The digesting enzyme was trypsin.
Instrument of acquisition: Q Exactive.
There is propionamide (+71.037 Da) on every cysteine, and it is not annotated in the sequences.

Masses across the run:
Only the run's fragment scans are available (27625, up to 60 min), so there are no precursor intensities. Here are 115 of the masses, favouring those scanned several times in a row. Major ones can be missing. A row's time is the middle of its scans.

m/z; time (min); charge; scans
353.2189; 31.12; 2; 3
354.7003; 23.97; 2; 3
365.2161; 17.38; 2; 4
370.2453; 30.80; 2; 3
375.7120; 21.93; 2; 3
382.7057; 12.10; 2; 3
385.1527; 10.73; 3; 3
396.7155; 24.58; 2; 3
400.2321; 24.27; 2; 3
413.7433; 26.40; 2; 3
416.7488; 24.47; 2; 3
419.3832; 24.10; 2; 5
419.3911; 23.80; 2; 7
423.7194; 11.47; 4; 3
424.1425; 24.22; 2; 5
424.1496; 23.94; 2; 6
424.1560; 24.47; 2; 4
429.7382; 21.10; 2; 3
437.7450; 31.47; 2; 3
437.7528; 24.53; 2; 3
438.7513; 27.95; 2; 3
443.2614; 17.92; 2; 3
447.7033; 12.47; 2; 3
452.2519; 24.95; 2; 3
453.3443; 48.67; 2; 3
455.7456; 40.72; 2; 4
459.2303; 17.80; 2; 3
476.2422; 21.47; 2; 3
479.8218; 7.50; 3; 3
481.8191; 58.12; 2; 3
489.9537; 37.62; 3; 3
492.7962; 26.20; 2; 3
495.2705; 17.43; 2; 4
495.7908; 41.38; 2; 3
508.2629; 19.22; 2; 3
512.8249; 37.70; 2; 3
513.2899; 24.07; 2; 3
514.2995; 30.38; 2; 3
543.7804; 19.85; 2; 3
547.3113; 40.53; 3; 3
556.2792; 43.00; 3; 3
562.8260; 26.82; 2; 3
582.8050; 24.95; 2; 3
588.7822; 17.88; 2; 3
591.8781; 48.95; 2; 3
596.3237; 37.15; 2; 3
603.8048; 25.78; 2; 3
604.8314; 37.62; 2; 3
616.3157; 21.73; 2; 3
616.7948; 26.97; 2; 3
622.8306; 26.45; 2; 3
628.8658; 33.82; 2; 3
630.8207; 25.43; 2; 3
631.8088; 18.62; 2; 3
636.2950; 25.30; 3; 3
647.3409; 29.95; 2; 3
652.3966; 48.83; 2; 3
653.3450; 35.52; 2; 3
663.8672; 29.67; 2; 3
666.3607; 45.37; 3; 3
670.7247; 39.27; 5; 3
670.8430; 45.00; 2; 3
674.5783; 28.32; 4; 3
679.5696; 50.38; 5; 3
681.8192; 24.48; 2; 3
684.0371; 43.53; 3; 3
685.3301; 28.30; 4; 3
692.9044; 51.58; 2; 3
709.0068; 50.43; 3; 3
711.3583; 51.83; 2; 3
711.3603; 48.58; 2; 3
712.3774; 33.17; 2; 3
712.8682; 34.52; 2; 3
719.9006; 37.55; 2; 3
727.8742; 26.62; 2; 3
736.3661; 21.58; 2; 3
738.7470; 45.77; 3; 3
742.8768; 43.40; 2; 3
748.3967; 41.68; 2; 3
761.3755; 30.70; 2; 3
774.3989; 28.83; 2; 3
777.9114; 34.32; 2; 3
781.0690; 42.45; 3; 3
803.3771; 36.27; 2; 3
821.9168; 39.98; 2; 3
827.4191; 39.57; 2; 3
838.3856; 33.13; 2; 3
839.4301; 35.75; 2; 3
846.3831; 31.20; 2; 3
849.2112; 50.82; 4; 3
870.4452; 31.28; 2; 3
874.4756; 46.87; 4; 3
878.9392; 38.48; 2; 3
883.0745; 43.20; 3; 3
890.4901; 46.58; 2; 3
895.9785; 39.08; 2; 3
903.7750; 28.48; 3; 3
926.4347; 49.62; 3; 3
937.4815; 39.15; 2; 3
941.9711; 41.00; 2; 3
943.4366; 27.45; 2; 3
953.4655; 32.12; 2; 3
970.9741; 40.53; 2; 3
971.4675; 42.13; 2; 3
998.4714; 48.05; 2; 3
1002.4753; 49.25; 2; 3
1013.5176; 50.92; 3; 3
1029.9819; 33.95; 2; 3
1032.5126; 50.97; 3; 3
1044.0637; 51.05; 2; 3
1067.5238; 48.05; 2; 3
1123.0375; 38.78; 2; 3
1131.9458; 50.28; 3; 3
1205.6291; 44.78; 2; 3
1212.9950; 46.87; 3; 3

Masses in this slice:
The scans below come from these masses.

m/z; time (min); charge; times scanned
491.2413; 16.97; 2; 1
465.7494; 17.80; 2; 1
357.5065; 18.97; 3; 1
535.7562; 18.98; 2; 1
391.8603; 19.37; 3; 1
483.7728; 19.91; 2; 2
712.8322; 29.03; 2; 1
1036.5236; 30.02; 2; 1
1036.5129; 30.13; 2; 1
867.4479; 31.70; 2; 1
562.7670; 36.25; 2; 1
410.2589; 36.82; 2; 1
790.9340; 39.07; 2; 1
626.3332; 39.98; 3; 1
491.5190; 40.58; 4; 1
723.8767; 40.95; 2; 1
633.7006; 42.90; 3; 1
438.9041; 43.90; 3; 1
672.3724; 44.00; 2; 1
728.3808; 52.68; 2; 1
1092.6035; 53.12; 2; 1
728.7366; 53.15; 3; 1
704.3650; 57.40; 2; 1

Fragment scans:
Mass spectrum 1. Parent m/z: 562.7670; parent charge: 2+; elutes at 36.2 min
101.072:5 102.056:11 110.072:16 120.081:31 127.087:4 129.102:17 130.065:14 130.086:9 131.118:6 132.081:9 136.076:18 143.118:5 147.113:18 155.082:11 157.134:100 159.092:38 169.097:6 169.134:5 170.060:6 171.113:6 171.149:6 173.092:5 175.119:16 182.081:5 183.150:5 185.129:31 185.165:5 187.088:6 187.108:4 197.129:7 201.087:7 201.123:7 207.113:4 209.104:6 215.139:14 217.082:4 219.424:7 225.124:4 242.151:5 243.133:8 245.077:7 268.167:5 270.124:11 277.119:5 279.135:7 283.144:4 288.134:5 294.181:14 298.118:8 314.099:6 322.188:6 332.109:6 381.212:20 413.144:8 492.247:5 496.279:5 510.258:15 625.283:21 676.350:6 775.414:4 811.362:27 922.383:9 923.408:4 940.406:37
Fragment annotation: 102.056 [imm E], 120.081 [imm F], 129.102 [y1-H2O], 130.086 [y1-NH3], 147.113 [y1], 157.134 [a2], 159.092 [imm W], 185.129 [b2], 215.139 [internal-IE-CO], 217.082 [internal-ES], 225.124 [internal-IE-H2O], 243.133 [internal-IE], 245.077 [internal-DE], 294.181 [y2], 314.099 [internal-DES-H2O], 332.109 [internal-DES], 381.212 [y3], 492.247 [y4-H2O], 510.258 [y4], 625.283 [y5], 811.362 [y6], 940.406 [y7]
Rank 1: AIEWDESFK 0.99

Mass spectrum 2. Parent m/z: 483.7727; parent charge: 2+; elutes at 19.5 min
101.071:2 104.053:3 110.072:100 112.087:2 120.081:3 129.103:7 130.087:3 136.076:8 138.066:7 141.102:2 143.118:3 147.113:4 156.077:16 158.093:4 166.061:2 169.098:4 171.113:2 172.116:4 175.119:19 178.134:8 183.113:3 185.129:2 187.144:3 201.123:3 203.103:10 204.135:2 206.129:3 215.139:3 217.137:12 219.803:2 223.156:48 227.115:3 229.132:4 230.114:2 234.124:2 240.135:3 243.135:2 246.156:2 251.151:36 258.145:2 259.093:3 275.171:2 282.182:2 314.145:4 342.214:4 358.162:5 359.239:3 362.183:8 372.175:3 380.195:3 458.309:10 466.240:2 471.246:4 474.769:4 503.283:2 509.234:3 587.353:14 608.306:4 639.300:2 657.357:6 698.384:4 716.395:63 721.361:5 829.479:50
Fragment annotation: 110.072 [imm H], 112.087 [imm R-NH3], 158.093 [y1-NH3], 175.119 [y1], 185.129 [internal-IA], 215.139 [internal-IE-CO], 223.156 [a2], 229.132 [y2-NH3], 243.135 [internal-IE], 246.156 [y2], 251.151 [b2], 342.214 [y3-NH3], 358.162 [internal-IED], 359.239 [y3], 362.183 [b3-H2O], 380.195 [b3], 471.246 [internal-IEDI], 474.769 [precursor-H2O++], 587.353 [y5], 608.306 [b5], 698.384 [y6-H2O], 716.395 [y6], 829.479 [y7]
Rank 1: HIEDIIAR 0.99

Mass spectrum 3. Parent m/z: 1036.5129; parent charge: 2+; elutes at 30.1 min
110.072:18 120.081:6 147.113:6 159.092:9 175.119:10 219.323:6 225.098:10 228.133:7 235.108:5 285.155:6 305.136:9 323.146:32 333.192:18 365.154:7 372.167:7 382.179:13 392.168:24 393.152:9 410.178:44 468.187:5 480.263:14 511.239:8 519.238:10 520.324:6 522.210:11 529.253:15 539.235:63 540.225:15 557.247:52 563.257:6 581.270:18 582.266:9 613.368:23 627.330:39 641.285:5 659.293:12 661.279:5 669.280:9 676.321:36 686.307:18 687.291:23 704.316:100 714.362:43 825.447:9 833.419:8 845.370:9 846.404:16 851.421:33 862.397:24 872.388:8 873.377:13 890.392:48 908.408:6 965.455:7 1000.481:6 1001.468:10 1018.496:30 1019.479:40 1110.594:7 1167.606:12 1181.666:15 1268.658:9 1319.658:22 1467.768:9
Fragment annotation: 147.113 [y1], 613.368 [y6], 659.293 [b6-NH3], 676.321 [b6], 825.447 [y8], 1110.594 [y11], 1167.606 [y12], 1268.658 [y13]
Rank 1: LDVNAYQTGPSTPDPAAQVK 0.90

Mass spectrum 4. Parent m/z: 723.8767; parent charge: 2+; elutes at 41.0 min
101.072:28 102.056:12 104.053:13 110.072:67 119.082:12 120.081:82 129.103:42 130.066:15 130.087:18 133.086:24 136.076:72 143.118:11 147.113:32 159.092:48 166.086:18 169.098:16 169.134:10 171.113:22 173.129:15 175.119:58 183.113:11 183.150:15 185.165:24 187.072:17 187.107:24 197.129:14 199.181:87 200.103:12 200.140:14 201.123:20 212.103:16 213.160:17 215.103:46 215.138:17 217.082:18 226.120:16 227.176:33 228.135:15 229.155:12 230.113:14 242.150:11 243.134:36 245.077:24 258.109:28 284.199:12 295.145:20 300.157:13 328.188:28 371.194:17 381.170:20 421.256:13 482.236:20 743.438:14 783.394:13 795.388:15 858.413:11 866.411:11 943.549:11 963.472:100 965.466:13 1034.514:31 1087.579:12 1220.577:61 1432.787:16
Fragment annotation: 101.072 [imm Q], 102.056 [imm E], 104.053 [imm M], 120.081 [imm F], 175.119 [y1], 199.181 [a2], 227.176 [b2], 258.109 [internal-GEA], 284.199 [b3], 300.157 [internal-IGE], 371.194 [internal-IGEA], 421.256 [y3], 482.236 [y8++], 783.394 [b8], 795.388 [y6], 866.411 [y7], 963.472 [y8], 1034.514 [y9], 1220.577 [y11]
Rank 1: IIGEAPAMQDVFR 0.99

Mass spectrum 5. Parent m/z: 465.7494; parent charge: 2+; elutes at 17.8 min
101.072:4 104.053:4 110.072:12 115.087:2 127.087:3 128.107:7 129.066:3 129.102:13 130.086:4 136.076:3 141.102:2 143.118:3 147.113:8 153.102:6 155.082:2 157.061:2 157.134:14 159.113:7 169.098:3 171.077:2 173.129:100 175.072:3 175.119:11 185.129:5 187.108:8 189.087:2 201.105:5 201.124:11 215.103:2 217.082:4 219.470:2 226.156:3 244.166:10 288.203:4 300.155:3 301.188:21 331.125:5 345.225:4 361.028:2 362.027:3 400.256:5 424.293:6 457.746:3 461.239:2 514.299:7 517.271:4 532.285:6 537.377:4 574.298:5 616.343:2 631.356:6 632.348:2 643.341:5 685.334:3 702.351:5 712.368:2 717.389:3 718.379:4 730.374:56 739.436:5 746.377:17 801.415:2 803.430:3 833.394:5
Fragment annotation: 129.102 [y1-H2O], 130.086 [y1-NH3], 147.113 [y1], 187.108 [a2], 215.103 [b2], 461.239 [y5]
Rank 1: VDAAIAAGDK 0.30; alternatively other 0.70

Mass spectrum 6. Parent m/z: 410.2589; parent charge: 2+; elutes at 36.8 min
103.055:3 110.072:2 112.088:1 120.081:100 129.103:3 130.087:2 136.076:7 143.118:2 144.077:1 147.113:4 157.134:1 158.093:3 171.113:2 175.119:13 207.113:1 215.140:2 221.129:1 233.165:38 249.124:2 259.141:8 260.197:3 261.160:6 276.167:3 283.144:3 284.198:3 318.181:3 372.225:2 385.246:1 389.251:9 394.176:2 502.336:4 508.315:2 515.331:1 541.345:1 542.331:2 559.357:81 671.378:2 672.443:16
Fragment annotation: 112.088 [imm R-NH3], 120.081 [imm F], 143.118 [internal-LG-CO], 158.093 [y1-NH3], 171.113 [internal-LG], 175.119 [y1], 215.140 [internal-IT], 233.165 [a2], 259.141 [y2-NH3], 261.160 [b2], 276.167 [y2], 284.198 [internal-LGL], 318.181 [b3], 372.225 [y3-NH3], 385.246 [internal-GLIT], 389.251 [y3], 502.336 [y4], 541.345 [y5-H2O], 542.331 [y5-NH3], 559.357 [y5], 672.443 [y6]
Rank 1: FLGLITR 0.99

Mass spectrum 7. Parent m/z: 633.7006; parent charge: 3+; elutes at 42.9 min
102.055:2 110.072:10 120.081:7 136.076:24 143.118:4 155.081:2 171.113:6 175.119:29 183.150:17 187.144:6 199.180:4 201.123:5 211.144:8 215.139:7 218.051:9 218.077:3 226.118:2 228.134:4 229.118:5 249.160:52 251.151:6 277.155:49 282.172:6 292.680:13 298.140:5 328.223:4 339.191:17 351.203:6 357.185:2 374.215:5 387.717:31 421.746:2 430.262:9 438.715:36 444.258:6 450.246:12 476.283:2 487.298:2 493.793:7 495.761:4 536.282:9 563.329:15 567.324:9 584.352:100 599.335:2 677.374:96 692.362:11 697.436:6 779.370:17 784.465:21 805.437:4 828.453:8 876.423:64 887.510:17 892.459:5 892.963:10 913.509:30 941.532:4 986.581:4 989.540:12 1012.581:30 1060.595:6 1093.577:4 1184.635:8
Fragment annotation: 102.055 [imm E], 110.072 [imm H], 175.119 [y1], 183.150 [internal-PL-CO], 201.123 [internal-SI], 211.144 [internal-PL], 229.118 [internal-VE], 251.151 [b2], 282.172 [b5++], 292.680 [y5++], 339.191 [b6++], 357.185 [y3-NH3], 374.215 [y3], 387.717 [b7++], 444.258 [b8++], 450.246 [b4], 487.298 [y4], 493.793 [b9++], 563.329 [b5], 567.324 [y5-NH3], 584.352 [y5], 677.374 [b6], 697.436 [y6], 784.465 [y7], 887.510 [b8], 913.509 [y8], 986.581 [b9], 1012.581 [y9], 1184.635 [b11-H2O]
Rank 1: HLQALNPLVESIPLAQR 0.99
Likely co-fragmented peptide: LGGETLEHAIAISETSIR/3 at m/z 633.01, with 171.113 [b2], 228.134 [b3], 476.283 [y4], 692.362 [y6], 805.437 [y7], 1060.595 [y10]

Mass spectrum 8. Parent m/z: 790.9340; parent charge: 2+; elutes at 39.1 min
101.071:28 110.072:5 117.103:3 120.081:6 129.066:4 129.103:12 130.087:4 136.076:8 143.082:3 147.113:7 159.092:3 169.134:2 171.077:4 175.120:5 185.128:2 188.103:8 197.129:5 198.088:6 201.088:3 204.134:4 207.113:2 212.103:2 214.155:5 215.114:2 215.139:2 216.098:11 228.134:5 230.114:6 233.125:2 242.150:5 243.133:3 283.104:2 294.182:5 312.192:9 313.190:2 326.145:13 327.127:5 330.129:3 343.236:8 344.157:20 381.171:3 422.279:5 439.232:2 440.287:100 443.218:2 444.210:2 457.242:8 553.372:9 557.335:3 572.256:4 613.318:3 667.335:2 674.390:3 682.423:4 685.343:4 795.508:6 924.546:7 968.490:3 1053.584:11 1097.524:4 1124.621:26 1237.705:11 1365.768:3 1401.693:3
Fragment annotation: 101.071 [imm Q], 129.103 [y1-H2O], 130.087 [y1-NH3], 147.113 [y1], 169.134 [internal-PV-CO], 185.128 [internal-IA], 188.103 [a2], 197.129 [internal-PV], 198.088 [b2-H2O], 201.088 [internal-AE], 212.103 [internal-TQ-H2O], 214.155 [internal-QI-CO], 215.139 [internal-EL-CO], 216.098 [b2], 230.114 [internal-TQ], 242.150 [internal-QI], 243.133 [internal-EL], 294.182 [internal-PPV], 313.190 [internal-QIA], 326.145 [b3-H2O], 327.127 [b3-NH3], 330.129 [internal-AEE], 343.236 [y3], 344.157 [b3], 422.279 [y4-H2O], 439.232 [b4-H2O], 440.287 [y4], 443.218 [internal-IAEE], 457.242 [b4], 553.372 [y5], 795.508 [y7], 924.546 [y8], 1053.584 [y9], 1124.621 [y10], 1237.705 [y11], 1365.768 [y12]
Rank 1: NTQIAEELELPPVK 0.99

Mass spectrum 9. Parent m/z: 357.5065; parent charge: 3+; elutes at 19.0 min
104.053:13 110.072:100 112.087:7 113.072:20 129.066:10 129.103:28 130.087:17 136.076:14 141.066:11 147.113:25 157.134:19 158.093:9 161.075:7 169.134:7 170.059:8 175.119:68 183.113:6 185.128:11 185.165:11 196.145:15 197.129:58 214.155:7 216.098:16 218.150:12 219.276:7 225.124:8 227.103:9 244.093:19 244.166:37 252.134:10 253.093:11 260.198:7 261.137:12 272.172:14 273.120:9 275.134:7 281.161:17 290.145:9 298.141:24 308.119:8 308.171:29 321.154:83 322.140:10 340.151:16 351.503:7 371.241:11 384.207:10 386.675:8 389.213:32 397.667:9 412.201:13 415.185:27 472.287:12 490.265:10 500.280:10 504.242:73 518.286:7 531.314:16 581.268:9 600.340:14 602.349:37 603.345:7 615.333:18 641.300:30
Fragment annotation: 104.053 [imm M], 110.072 [imm H], 112.087 [imm R-NH3], 158.093 [y1-NH3], 175.119 [y1], 214.155 [a2], 225.124 [b2-NH3], 253.093 [internal-HD], 273.120 [y2-NH3], 275.134 [b5-H2O++], 281.161 [b3-H2O], 290.145 [y2], 321.154 [y5++], 351.503 [precursor-H2O+++], 386.675 [y6++], 389.213 [y3], 412.201 [b4-H2O], 415.185 [y7++], 504.242 [y4], 641.300 [y5]
Rank 1: QLGMHDVDR 0.99

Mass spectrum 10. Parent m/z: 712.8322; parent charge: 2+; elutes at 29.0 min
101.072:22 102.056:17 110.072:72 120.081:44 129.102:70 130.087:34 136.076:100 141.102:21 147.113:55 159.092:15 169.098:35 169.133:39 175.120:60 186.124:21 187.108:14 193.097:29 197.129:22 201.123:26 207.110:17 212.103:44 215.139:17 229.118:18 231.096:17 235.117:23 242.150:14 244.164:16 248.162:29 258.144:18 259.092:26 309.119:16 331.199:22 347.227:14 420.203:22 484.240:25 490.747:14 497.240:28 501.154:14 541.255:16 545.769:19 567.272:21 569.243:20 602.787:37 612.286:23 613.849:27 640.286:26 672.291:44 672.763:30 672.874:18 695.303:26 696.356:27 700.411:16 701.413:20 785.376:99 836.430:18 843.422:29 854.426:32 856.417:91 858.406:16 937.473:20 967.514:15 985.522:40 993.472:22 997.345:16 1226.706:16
Fragment annotation: 110.072 [imm H], 120.081 [imm F], 136.076 [imm Y], 175.120 [y1], 193.097 [a2], 212.103 [internal-GGP], 420.203 [y3], 497.240 [y8++], 541.255 [a6], 545.769 [y9++], 567.272 [y4], 569.243 [b6], 602.787 [y11++], 612.286 [a7], 640.286 [b7], 785.376 [y6], 856.417 [y7], 993.472 [y8]
Rank 1: GYGGPHAAFFACR 0.99

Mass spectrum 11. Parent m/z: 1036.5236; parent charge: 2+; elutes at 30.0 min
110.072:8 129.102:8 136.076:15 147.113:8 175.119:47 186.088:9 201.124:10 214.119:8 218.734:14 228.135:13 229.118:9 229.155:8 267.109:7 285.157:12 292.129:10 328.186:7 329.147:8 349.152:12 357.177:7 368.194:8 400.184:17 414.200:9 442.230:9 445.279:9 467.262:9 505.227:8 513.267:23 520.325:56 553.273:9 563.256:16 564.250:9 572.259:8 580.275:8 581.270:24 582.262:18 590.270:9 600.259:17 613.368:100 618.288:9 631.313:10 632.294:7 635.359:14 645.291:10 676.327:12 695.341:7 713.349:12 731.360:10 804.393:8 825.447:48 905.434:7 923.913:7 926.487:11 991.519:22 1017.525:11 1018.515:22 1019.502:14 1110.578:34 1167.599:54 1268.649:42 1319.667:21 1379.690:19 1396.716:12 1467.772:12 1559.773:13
The same precursor as scan 3 and at about the same time. Recurring here: scan 3's b6, y1, y6, y8, y11, y12 and y13.
Fragment annotation: 129.102 [y1-H2O], 136.076 [imm Y], 147.113 [y1], 186.088 [internal-NA], 201.124 [a2], 214.119 [internal-VN], 228.135 [internal-QV], 229.118 [b2], 229.155 [y2-NH3], 285.157 [internal-VNA], 292.129 [internal-YQ], 328.186 [b3], 329.147 [internal-DVN], 349.152 [internal-NAY], 368.194 [internal-PAAQ], 400.184 [internal-DVNA], 442.230 [b4], 445.279 [y4], 467.262 [internal-PAAQV], 513.267 [b5], 580.275 [internal-PDPAAQ], 613.368 [y6], 676.327 [b6], 804.393 [b7], 825.447 [y8], 905.434 [b8], 926.487 [y9], 1110.578 [y11], 1167.599 [y12], 1268.649 [y13], 1379.690 [y14-NH3], 1396.716 [y14], 1559.773 [y15]
Rank 1: LDVNAYQTGPSTPDPAAQVK 0.99

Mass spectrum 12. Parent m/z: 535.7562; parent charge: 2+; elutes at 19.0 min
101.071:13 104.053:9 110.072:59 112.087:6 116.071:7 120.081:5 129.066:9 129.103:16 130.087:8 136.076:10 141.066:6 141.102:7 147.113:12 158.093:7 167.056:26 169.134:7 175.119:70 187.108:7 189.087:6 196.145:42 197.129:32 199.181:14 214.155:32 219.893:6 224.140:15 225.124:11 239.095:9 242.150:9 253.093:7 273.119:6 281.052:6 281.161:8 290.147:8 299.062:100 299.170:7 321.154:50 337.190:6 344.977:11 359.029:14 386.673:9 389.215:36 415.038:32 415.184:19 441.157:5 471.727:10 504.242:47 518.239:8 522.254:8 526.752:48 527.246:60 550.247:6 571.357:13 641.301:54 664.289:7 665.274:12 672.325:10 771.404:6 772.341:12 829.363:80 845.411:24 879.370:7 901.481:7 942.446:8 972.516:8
Same neutral mass as scan 9, at another charge and at about the same time. Shared peaks include scan 9's y1, y2, y3, y4, y5, y5++, y6++ and y7++.
Fragment annotation: 101.071 [a1], 104.053 [imm M], 110.072 [imm H], 112.087 [imm R-NH3], 158.093 [y1-NH3], 175.119 [y1], 214.155 [a2], 224.140 [b2-H2O], 225.124 [b2-NH3], 242.150 [b2], 253.093 [internal-HD], 273.119 [y2-NH3], 281.161 [b3-H2O], 290.147 [y2], 299.170 [b3], 321.154 [y5++], 386.673 [y6++], 389.215 [y3], 415.184 [y7++], 441.157 [internal-GMHD], 471.727 [y8++], 504.242 [y4], 526.752 [precursor-H2O++], 527.246 [precursor-NH3++], 550.247 [b5-NH3], 641.301 [y5], 664.289 [b6-H2O], 665.274 [b6-NH3], 772.341 [y6], 829.363 [y7], 879.370 [b8-NH3], 942.446 [y8]
Rank 1: QLGMHDVDR 0.99

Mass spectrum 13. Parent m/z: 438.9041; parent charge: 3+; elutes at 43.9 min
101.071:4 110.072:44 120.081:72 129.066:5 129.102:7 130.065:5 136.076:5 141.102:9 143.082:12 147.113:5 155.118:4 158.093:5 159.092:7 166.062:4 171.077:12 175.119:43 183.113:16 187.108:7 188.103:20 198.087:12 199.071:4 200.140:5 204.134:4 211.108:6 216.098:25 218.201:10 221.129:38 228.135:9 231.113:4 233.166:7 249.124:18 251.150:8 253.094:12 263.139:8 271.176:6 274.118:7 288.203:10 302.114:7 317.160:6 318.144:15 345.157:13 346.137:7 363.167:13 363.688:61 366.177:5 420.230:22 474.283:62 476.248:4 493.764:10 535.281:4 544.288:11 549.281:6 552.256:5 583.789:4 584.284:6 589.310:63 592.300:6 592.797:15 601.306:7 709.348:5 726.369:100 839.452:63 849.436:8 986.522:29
Fragment annotation: 110.072 [imm H], 120.081 [imm F], 158.093 [y1-NH3], 159.092 [imm W], 175.119 [y1], 188.103 [internal-NT-CO], 198.087 [internal-NT-H2O], 200.140 [a2], 211.108 [b2-NH3], 216.098 [internal-NT], 221.129 [internal-TF-CO], 228.135 [b2], 231.113 [internal-TF-H2O], 249.124 [internal-TF], 251.150 [internal-LH], 253.094 [internal-HD], 271.176 [y2-NH3], 274.118 [internal-DW-CO], 288.203 [y2], 302.114 [internal-DW], 345.157 [internal-NTF-H2O], 363.167 [internal-NTF], 363.688 [y5++], 366.177 [internal-LHD], 420.230 [y6++], 474.283 [y3], 476.248 [b4], 493.764 [y7++], 535.281 [y8-H2O++], 544.288 [y8++], 552.256 [internal-LHDW], 589.310 [y4], 592.300 [y9-H2O++], 592.797 [y9-NH3++], 601.306 [y9++], 709.348 [y5-NH3], 726.369 [y5], 839.452 [y6], 986.522 [y7]
Rank 1: INTFLHDWLR 0.99

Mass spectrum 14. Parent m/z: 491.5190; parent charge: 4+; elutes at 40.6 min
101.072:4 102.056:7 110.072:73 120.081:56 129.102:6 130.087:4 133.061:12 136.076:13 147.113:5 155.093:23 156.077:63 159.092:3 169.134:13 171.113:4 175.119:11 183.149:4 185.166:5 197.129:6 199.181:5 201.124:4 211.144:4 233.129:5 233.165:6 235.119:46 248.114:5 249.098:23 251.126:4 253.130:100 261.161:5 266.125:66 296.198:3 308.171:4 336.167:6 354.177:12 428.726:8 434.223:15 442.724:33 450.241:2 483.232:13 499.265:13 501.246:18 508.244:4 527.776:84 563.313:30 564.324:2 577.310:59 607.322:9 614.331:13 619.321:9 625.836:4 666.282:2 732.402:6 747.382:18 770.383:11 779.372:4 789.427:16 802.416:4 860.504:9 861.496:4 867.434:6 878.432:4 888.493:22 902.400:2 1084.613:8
Fragment annotation: 101.072 [imm Q], 102.056 [imm E], 110.072 [imm H], 120.081 [imm F], 156.077 [y1], 169.134 [internal-VP-CO], 171.113 [internal-LG], 197.129 [internal-VP], 233.165 [internal-IF-CO], 235.119 [y2-H2O], 248.114 [b2-H2O], 249.098 [b2-NH3], 251.126 [y4++], 253.130 [y2], 261.161 [internal-IF], 266.125 [b2], 296.198 [internal-VPV], 308.171 [internal-HLG], 336.167 [y3-H2O], 354.177 [y3], 442.724 [b8++], 483.232 [y4-H2O], 499.265 [b9++], 501.246 [y4], 527.776 [b10++], 577.310 [b11++], 614.331 [y5], 619.321 [internal-PEIAAH], 625.836 [b12++], 747.382 [b7]
Rank 1: HQPEIAAHLGVPVIFTPH 0.99

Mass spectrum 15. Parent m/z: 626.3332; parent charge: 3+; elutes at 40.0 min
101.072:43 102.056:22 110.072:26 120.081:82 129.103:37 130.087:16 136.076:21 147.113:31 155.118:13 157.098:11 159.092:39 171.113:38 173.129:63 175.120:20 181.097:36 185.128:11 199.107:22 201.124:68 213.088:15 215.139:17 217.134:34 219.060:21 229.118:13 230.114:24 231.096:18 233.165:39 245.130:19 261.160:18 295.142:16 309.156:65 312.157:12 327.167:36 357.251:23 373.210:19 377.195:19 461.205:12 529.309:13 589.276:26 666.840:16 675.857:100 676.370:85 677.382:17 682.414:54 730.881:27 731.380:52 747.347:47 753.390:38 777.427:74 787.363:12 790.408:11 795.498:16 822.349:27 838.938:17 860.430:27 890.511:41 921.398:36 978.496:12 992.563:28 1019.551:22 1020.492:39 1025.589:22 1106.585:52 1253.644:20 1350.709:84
Fragment annotation: 101.072 [imm Q], 102.056 [imm E], 120.081 [imm F], 129.103 [y1-H2O], 130.087 [y1-NH3], 147.113 [y1], 171.113 [internal-PT-CO], 173.129 [a2], 181.097 [internal-PT-H2O], 199.107 [internal-PT], 201.124 [b2], 215.139 [internal-LT], 217.134 [internal-PF-CO], 230.114 [internal-TQ], 245.130 [internal-PF], 309.156 [internal-PTQ-H2O], 327.167 [internal-PTQ], 373.210 [y3], 461.205 [internal-PFSE], 529.309 [y4], 675.857 [y11++], 730.881 [y12-H2O++], 731.380 [y12-NH3++], 753.390 [b7-H2O], 777.427 [y6], 790.408 [y13++], 838.938 [y14++], 890.511 [y7], 1019.551 [y8], 1106.585 [y9], 1253.644 [y10], 1350.709 [y11]
Rank 1: LSPTQPFSELTFRPEK 0.99
Likely co-fragmented peptide: KGEMNFDVVIASPDAMR/3 at m/z 627.31, with 175.120 [y1], 377.195 [y3], 589.276 [y5], 747.347 [y7], 822.349 [b7], 860.430 [y8]

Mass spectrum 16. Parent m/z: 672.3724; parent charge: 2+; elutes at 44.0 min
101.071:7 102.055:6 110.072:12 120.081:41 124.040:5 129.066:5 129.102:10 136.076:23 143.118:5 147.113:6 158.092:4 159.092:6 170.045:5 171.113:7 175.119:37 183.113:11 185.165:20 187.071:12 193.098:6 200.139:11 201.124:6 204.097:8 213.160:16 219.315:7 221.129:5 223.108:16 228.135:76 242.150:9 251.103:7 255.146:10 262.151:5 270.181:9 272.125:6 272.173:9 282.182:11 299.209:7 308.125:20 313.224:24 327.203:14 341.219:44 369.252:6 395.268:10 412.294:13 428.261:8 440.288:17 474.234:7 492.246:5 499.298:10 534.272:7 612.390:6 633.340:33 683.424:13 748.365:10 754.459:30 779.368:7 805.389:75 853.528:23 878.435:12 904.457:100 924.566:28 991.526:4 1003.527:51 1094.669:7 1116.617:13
Fragment annotation: 101.071 [a2], 129.066 [b2], 158.092 [y1-NH3], 175.119 [y1], 185.165 [internal-VL-CO], 200.139 [a3], 213.160 [internal-VL], 228.135 [b3], 270.181 [internal-GVL], 272.125 [internal-VGD], 313.224 [a4], 341.219 [b4], 369.252 [internal-GVLV], 412.294 [a5], 440.288 [b5], 534.272 [y4], 633.340 [y5], 748.365 [y6], 805.389 [y7], 904.457 [y8], 1003.527 [y9], 1116.617 [y10]
Rank 1: AGVLVVGDVMLDR 0.99
Likely co-fragmented peptide: SYGLAVAALAGVPR/2 at m/z 672.89, with 251.103 [b2], 272.173 [y2], 308.125 [b3], 428.261 [y4], 492.246 [b5], 499.298 [y5], 683.424 [y7], 754.459 [y8], 853.528 [y9], 924.566 [y10], 1094.669 [y12]

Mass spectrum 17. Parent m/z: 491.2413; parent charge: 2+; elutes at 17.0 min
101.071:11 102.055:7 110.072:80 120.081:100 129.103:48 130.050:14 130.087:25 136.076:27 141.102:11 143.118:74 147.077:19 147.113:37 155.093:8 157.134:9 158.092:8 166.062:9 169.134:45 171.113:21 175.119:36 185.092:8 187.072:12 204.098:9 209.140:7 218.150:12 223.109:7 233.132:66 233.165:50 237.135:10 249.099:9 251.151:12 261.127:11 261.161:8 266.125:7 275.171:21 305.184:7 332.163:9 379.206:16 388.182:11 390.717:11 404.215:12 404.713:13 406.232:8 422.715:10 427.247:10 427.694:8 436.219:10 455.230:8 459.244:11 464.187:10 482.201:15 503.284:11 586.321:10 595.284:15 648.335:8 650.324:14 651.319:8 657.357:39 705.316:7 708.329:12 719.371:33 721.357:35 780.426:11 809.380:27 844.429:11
Fragment annotation: 102.055 [imm E], 129.103 [y1-H2O], 130.087 [y1-NH3], 147.113 [y1], 218.150 [y2], 233.132 [a2], 261.127 [b2], 275.171 [y3], 332.163 [b3], 404.215 [y4], 459.244 [precursor-CH4SO++], 503.284 [y5], 586.321 [y6-CH4SO], 650.324 [y6], 657.357 [y7-CH4SO], 721.357 [y7]
Rank 1: M(+15.99)IAM(+15.99)VEGAK 0.99

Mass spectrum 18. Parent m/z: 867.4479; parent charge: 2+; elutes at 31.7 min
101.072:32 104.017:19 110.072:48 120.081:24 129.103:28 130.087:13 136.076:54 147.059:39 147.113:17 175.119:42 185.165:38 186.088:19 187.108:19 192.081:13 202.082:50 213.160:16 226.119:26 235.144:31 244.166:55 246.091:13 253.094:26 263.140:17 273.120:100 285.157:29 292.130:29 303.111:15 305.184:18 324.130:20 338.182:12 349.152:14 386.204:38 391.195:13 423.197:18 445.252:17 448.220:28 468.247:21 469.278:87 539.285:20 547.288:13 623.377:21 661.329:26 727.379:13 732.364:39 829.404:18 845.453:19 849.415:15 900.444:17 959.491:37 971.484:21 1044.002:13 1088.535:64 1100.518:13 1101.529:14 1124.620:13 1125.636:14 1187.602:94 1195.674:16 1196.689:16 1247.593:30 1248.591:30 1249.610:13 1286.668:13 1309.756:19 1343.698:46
Fragment annotation: 101.072 [imm Q], 136.076 [imm Y], 175.119 [y1], 235.144 [a2], 263.140 [b2], 285.157 [internal-QGV], 349.152 [internal-YQG], 386.204 [internal-NLAS], 391.195 [b3], 445.252 [y4], 448.220 [b4], 547.288 [b5], 661.329 [y6], 727.379 [y14-H2O++], 732.364 [y7], 845.453 [y8], 959.491 [y9], 1088.535 [y10], 1187.602 [y11], 1286.668 [y12], 1343.698 [y13]
Rank 1: VYQGVVENLASEQAAR 0.99

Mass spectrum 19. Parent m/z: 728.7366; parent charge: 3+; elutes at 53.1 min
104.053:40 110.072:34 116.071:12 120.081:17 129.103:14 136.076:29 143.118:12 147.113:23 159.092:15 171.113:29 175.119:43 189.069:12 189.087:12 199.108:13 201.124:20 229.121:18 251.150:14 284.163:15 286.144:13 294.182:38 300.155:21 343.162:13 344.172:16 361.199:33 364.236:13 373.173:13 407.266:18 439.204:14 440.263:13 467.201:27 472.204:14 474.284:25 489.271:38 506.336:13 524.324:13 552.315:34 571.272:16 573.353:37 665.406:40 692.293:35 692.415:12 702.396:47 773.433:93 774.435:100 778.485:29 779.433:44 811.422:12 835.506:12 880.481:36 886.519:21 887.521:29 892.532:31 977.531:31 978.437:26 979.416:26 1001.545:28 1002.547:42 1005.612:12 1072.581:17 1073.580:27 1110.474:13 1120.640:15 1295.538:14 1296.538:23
Fragment annotation: 110.072 [imm H], 120.081 [imm F], 129.103 [y1-H2O], 147.113 [y1], 189.087 [b2], 284.163 [b3-H2O], 294.182 [y2], 343.162 [internal-GGLD], 364.236 [internal-LLH], 373.173 [internal-GLDS], 407.266 [y3], 472.204 [internal-PTSGE], 489.271 [y9++], 506.336 [y4], 524.324 [a5], 552.315 [b5], 571.272 [internal-PTSGEV], 665.406 [b6], 778.485 [b7], 779.433 [y7], 835.506 [b8], 880.481 [y8], 892.532 [b9], 977.531 [y9], 1005.612 [b10], 1120.640 [b11]
Rank 1: STLLHLLGGLDSPTSGEVIFK 0.99
Likely co-fragmented peptide: ANSGHPGAPMGMADIAEVLWR/3 at m/z 727.35, with 175.119 [y1], 361.199 [y2], 467.201 [b5], 474.284 [y3], 573.353 [y4], 702.396 [y5], 773.433 [y6], 886.519 [y7], 1001.545 [y8], 1072.581 [y9]

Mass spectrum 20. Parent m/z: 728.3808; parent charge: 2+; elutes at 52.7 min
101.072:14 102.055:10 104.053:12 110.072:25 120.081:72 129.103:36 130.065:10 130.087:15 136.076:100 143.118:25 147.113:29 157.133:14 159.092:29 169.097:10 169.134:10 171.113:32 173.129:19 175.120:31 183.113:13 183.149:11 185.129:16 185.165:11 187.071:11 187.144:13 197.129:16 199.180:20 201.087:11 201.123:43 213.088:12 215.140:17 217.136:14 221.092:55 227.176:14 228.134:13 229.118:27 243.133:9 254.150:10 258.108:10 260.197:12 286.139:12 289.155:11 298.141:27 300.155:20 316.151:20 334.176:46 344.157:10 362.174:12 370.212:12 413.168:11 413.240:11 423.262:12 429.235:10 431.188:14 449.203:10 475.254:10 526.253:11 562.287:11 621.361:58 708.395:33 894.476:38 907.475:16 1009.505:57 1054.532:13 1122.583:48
Fragment annotation: 129.103 [y1-H2O], 130.087 [y1-NH3], 136.076 [imm Y], 147.113 [y1], 159.092 [imm W], 221.092 [b2], 260.197 [y2], 286.139 [internal-SPT], 334.176 [b3], 362.174 [internal-PTY], 423.262 [y3], 449.203 [internal-SPTY], 475.254 [internal-PTYL], 562.287 [b5], 621.361 [y5], 708.395 [y6], 894.476 [y7], 1009.505 [y8], 1122.583 [y9]
Rank 1: YGILDWSPTYLK 0.99

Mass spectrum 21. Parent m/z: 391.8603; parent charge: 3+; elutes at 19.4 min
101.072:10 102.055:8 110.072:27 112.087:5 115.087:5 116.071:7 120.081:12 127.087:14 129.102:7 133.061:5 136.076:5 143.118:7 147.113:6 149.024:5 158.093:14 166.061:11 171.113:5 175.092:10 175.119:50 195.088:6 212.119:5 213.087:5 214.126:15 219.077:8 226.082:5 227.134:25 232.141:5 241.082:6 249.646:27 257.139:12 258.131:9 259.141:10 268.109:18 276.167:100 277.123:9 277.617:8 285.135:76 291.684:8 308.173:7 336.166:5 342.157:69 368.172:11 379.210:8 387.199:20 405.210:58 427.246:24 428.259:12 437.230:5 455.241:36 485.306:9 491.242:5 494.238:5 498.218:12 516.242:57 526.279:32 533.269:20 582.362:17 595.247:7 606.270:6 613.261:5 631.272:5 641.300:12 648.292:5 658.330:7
Fragment annotation: 101.072 [imm Q], 102.055 [imm E], 110.072 [imm H], 112.087 [imm R-NH3], 120.081 [imm F], 143.118 [internal-GL-CO], 158.093 [y1-NH3], 171.113 [internal-GL], 175.119 [y1], 195.088 [internal-HG], 257.139 [a2], 258.131 [y4-H2O++], 259.141 [y2-NH3], 276.167 [y2], 285.135 [b2], 308.173 [internal-HGL], 342.157 [b3], 379.210 [internal-HGLA], 387.199 [y3-H2O], 405.210 [y3], 427.246 [a4], 437.230 [b4-H2O], 455.241 [b4], 516.242 [y4-NH3], 526.279 [b5], 533.269 [y4], 631.272 [y5-NH3], 641.300 [b6], 648.292 [y5]
Rank 1: FHGLADQETR 0.99

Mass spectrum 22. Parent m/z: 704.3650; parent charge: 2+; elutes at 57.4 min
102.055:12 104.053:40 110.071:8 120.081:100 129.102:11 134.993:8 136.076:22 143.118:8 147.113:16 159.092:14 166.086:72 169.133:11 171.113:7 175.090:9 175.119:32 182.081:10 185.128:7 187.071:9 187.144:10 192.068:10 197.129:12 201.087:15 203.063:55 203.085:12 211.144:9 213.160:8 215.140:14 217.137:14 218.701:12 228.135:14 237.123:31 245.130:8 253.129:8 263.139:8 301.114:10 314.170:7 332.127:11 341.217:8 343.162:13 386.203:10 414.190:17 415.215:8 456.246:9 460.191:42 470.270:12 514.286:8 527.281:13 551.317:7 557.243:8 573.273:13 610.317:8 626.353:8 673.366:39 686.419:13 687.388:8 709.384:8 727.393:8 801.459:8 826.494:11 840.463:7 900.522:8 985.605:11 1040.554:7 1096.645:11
Fragment annotation: none
Rank 1: no reliable match

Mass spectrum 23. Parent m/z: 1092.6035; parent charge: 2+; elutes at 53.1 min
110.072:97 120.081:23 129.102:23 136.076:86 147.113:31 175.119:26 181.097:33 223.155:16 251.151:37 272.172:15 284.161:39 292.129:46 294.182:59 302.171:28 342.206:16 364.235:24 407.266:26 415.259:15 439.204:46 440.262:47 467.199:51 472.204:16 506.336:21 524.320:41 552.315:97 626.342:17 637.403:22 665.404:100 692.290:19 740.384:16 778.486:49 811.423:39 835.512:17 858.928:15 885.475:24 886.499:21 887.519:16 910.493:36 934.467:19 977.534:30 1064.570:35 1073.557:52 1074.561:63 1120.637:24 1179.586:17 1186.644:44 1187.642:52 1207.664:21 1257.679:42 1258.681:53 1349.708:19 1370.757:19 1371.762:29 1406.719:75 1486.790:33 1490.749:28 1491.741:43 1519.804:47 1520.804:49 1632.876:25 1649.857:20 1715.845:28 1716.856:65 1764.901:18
Same neutral mass as scan 19, at another charge and at about the same time. The peaks in common include scan 19's b7, b8, b11, y1, y2, y3, y4 and y9.
Fragment annotation: 110.072 [imm H], 120.081 [imm F], 129.102 [y1-H2O], 147.113 [y1], 284.161 [b3-H2O], 294.182 [y2], 302.171 [b3], 364.235 [internal-LLH], 407.266 [y3], 415.259 [b4], 472.204 [internal-PTSGE], 506.336 [y4], 524.320 [a5], 552.315 [b5], 637.403 [a6], 665.404 [b6], 778.486 [b7], 835.512 [b8], 885.475 [y17++], 977.534 [y9], 1064.570 [y10], 1120.637 [b11], 1179.586 [y11], 1207.664 [b12], 1349.708 [y13], 1406.719 [y14], 1519.804 [y15], 1520.804 [y15 M+1], 1632.876 [y16]
Rank 1: STLLHLLGGLDSPTSGEVIFK 0.99

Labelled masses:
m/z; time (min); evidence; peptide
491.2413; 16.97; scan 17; M(+15.99)IAM(+15.99)VEGAK
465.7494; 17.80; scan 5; VDAAIAAGDK (only a guess)
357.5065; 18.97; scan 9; QLGMHDVDR
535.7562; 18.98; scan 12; QLGMHDVDR
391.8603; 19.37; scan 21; FHGLADQETR
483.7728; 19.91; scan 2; HIEDIIAR
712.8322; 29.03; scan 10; GYGGPHAAFFACR
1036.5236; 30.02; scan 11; LDVNAYQTGPSTPDPAAQVK
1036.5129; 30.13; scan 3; LDVNAYQTGPSTPDPAAQVK
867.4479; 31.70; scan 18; VYQGVVENLASEQAAR
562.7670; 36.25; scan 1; AIEWDESFK
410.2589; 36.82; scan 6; FLGLITR
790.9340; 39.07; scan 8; NTQIAEELELPPVK
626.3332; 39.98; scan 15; LSPTQPFSELTFRPEK
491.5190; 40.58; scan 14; HQPEIAAHLGVPVIFTPH
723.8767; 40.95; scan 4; IIGEAPAMQDVFR
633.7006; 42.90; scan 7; HLQALNPLVESIPLAQR
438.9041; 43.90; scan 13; INTFLHDWLR
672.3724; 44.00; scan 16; AGVLVVGDVMLDR
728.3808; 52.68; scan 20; YGILDWSPTYLK
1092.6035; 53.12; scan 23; STLLHLLGGLDSPTSGEVIFK
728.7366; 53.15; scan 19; STLLHLLGGLDSPTSGEVIFK
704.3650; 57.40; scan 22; unassigned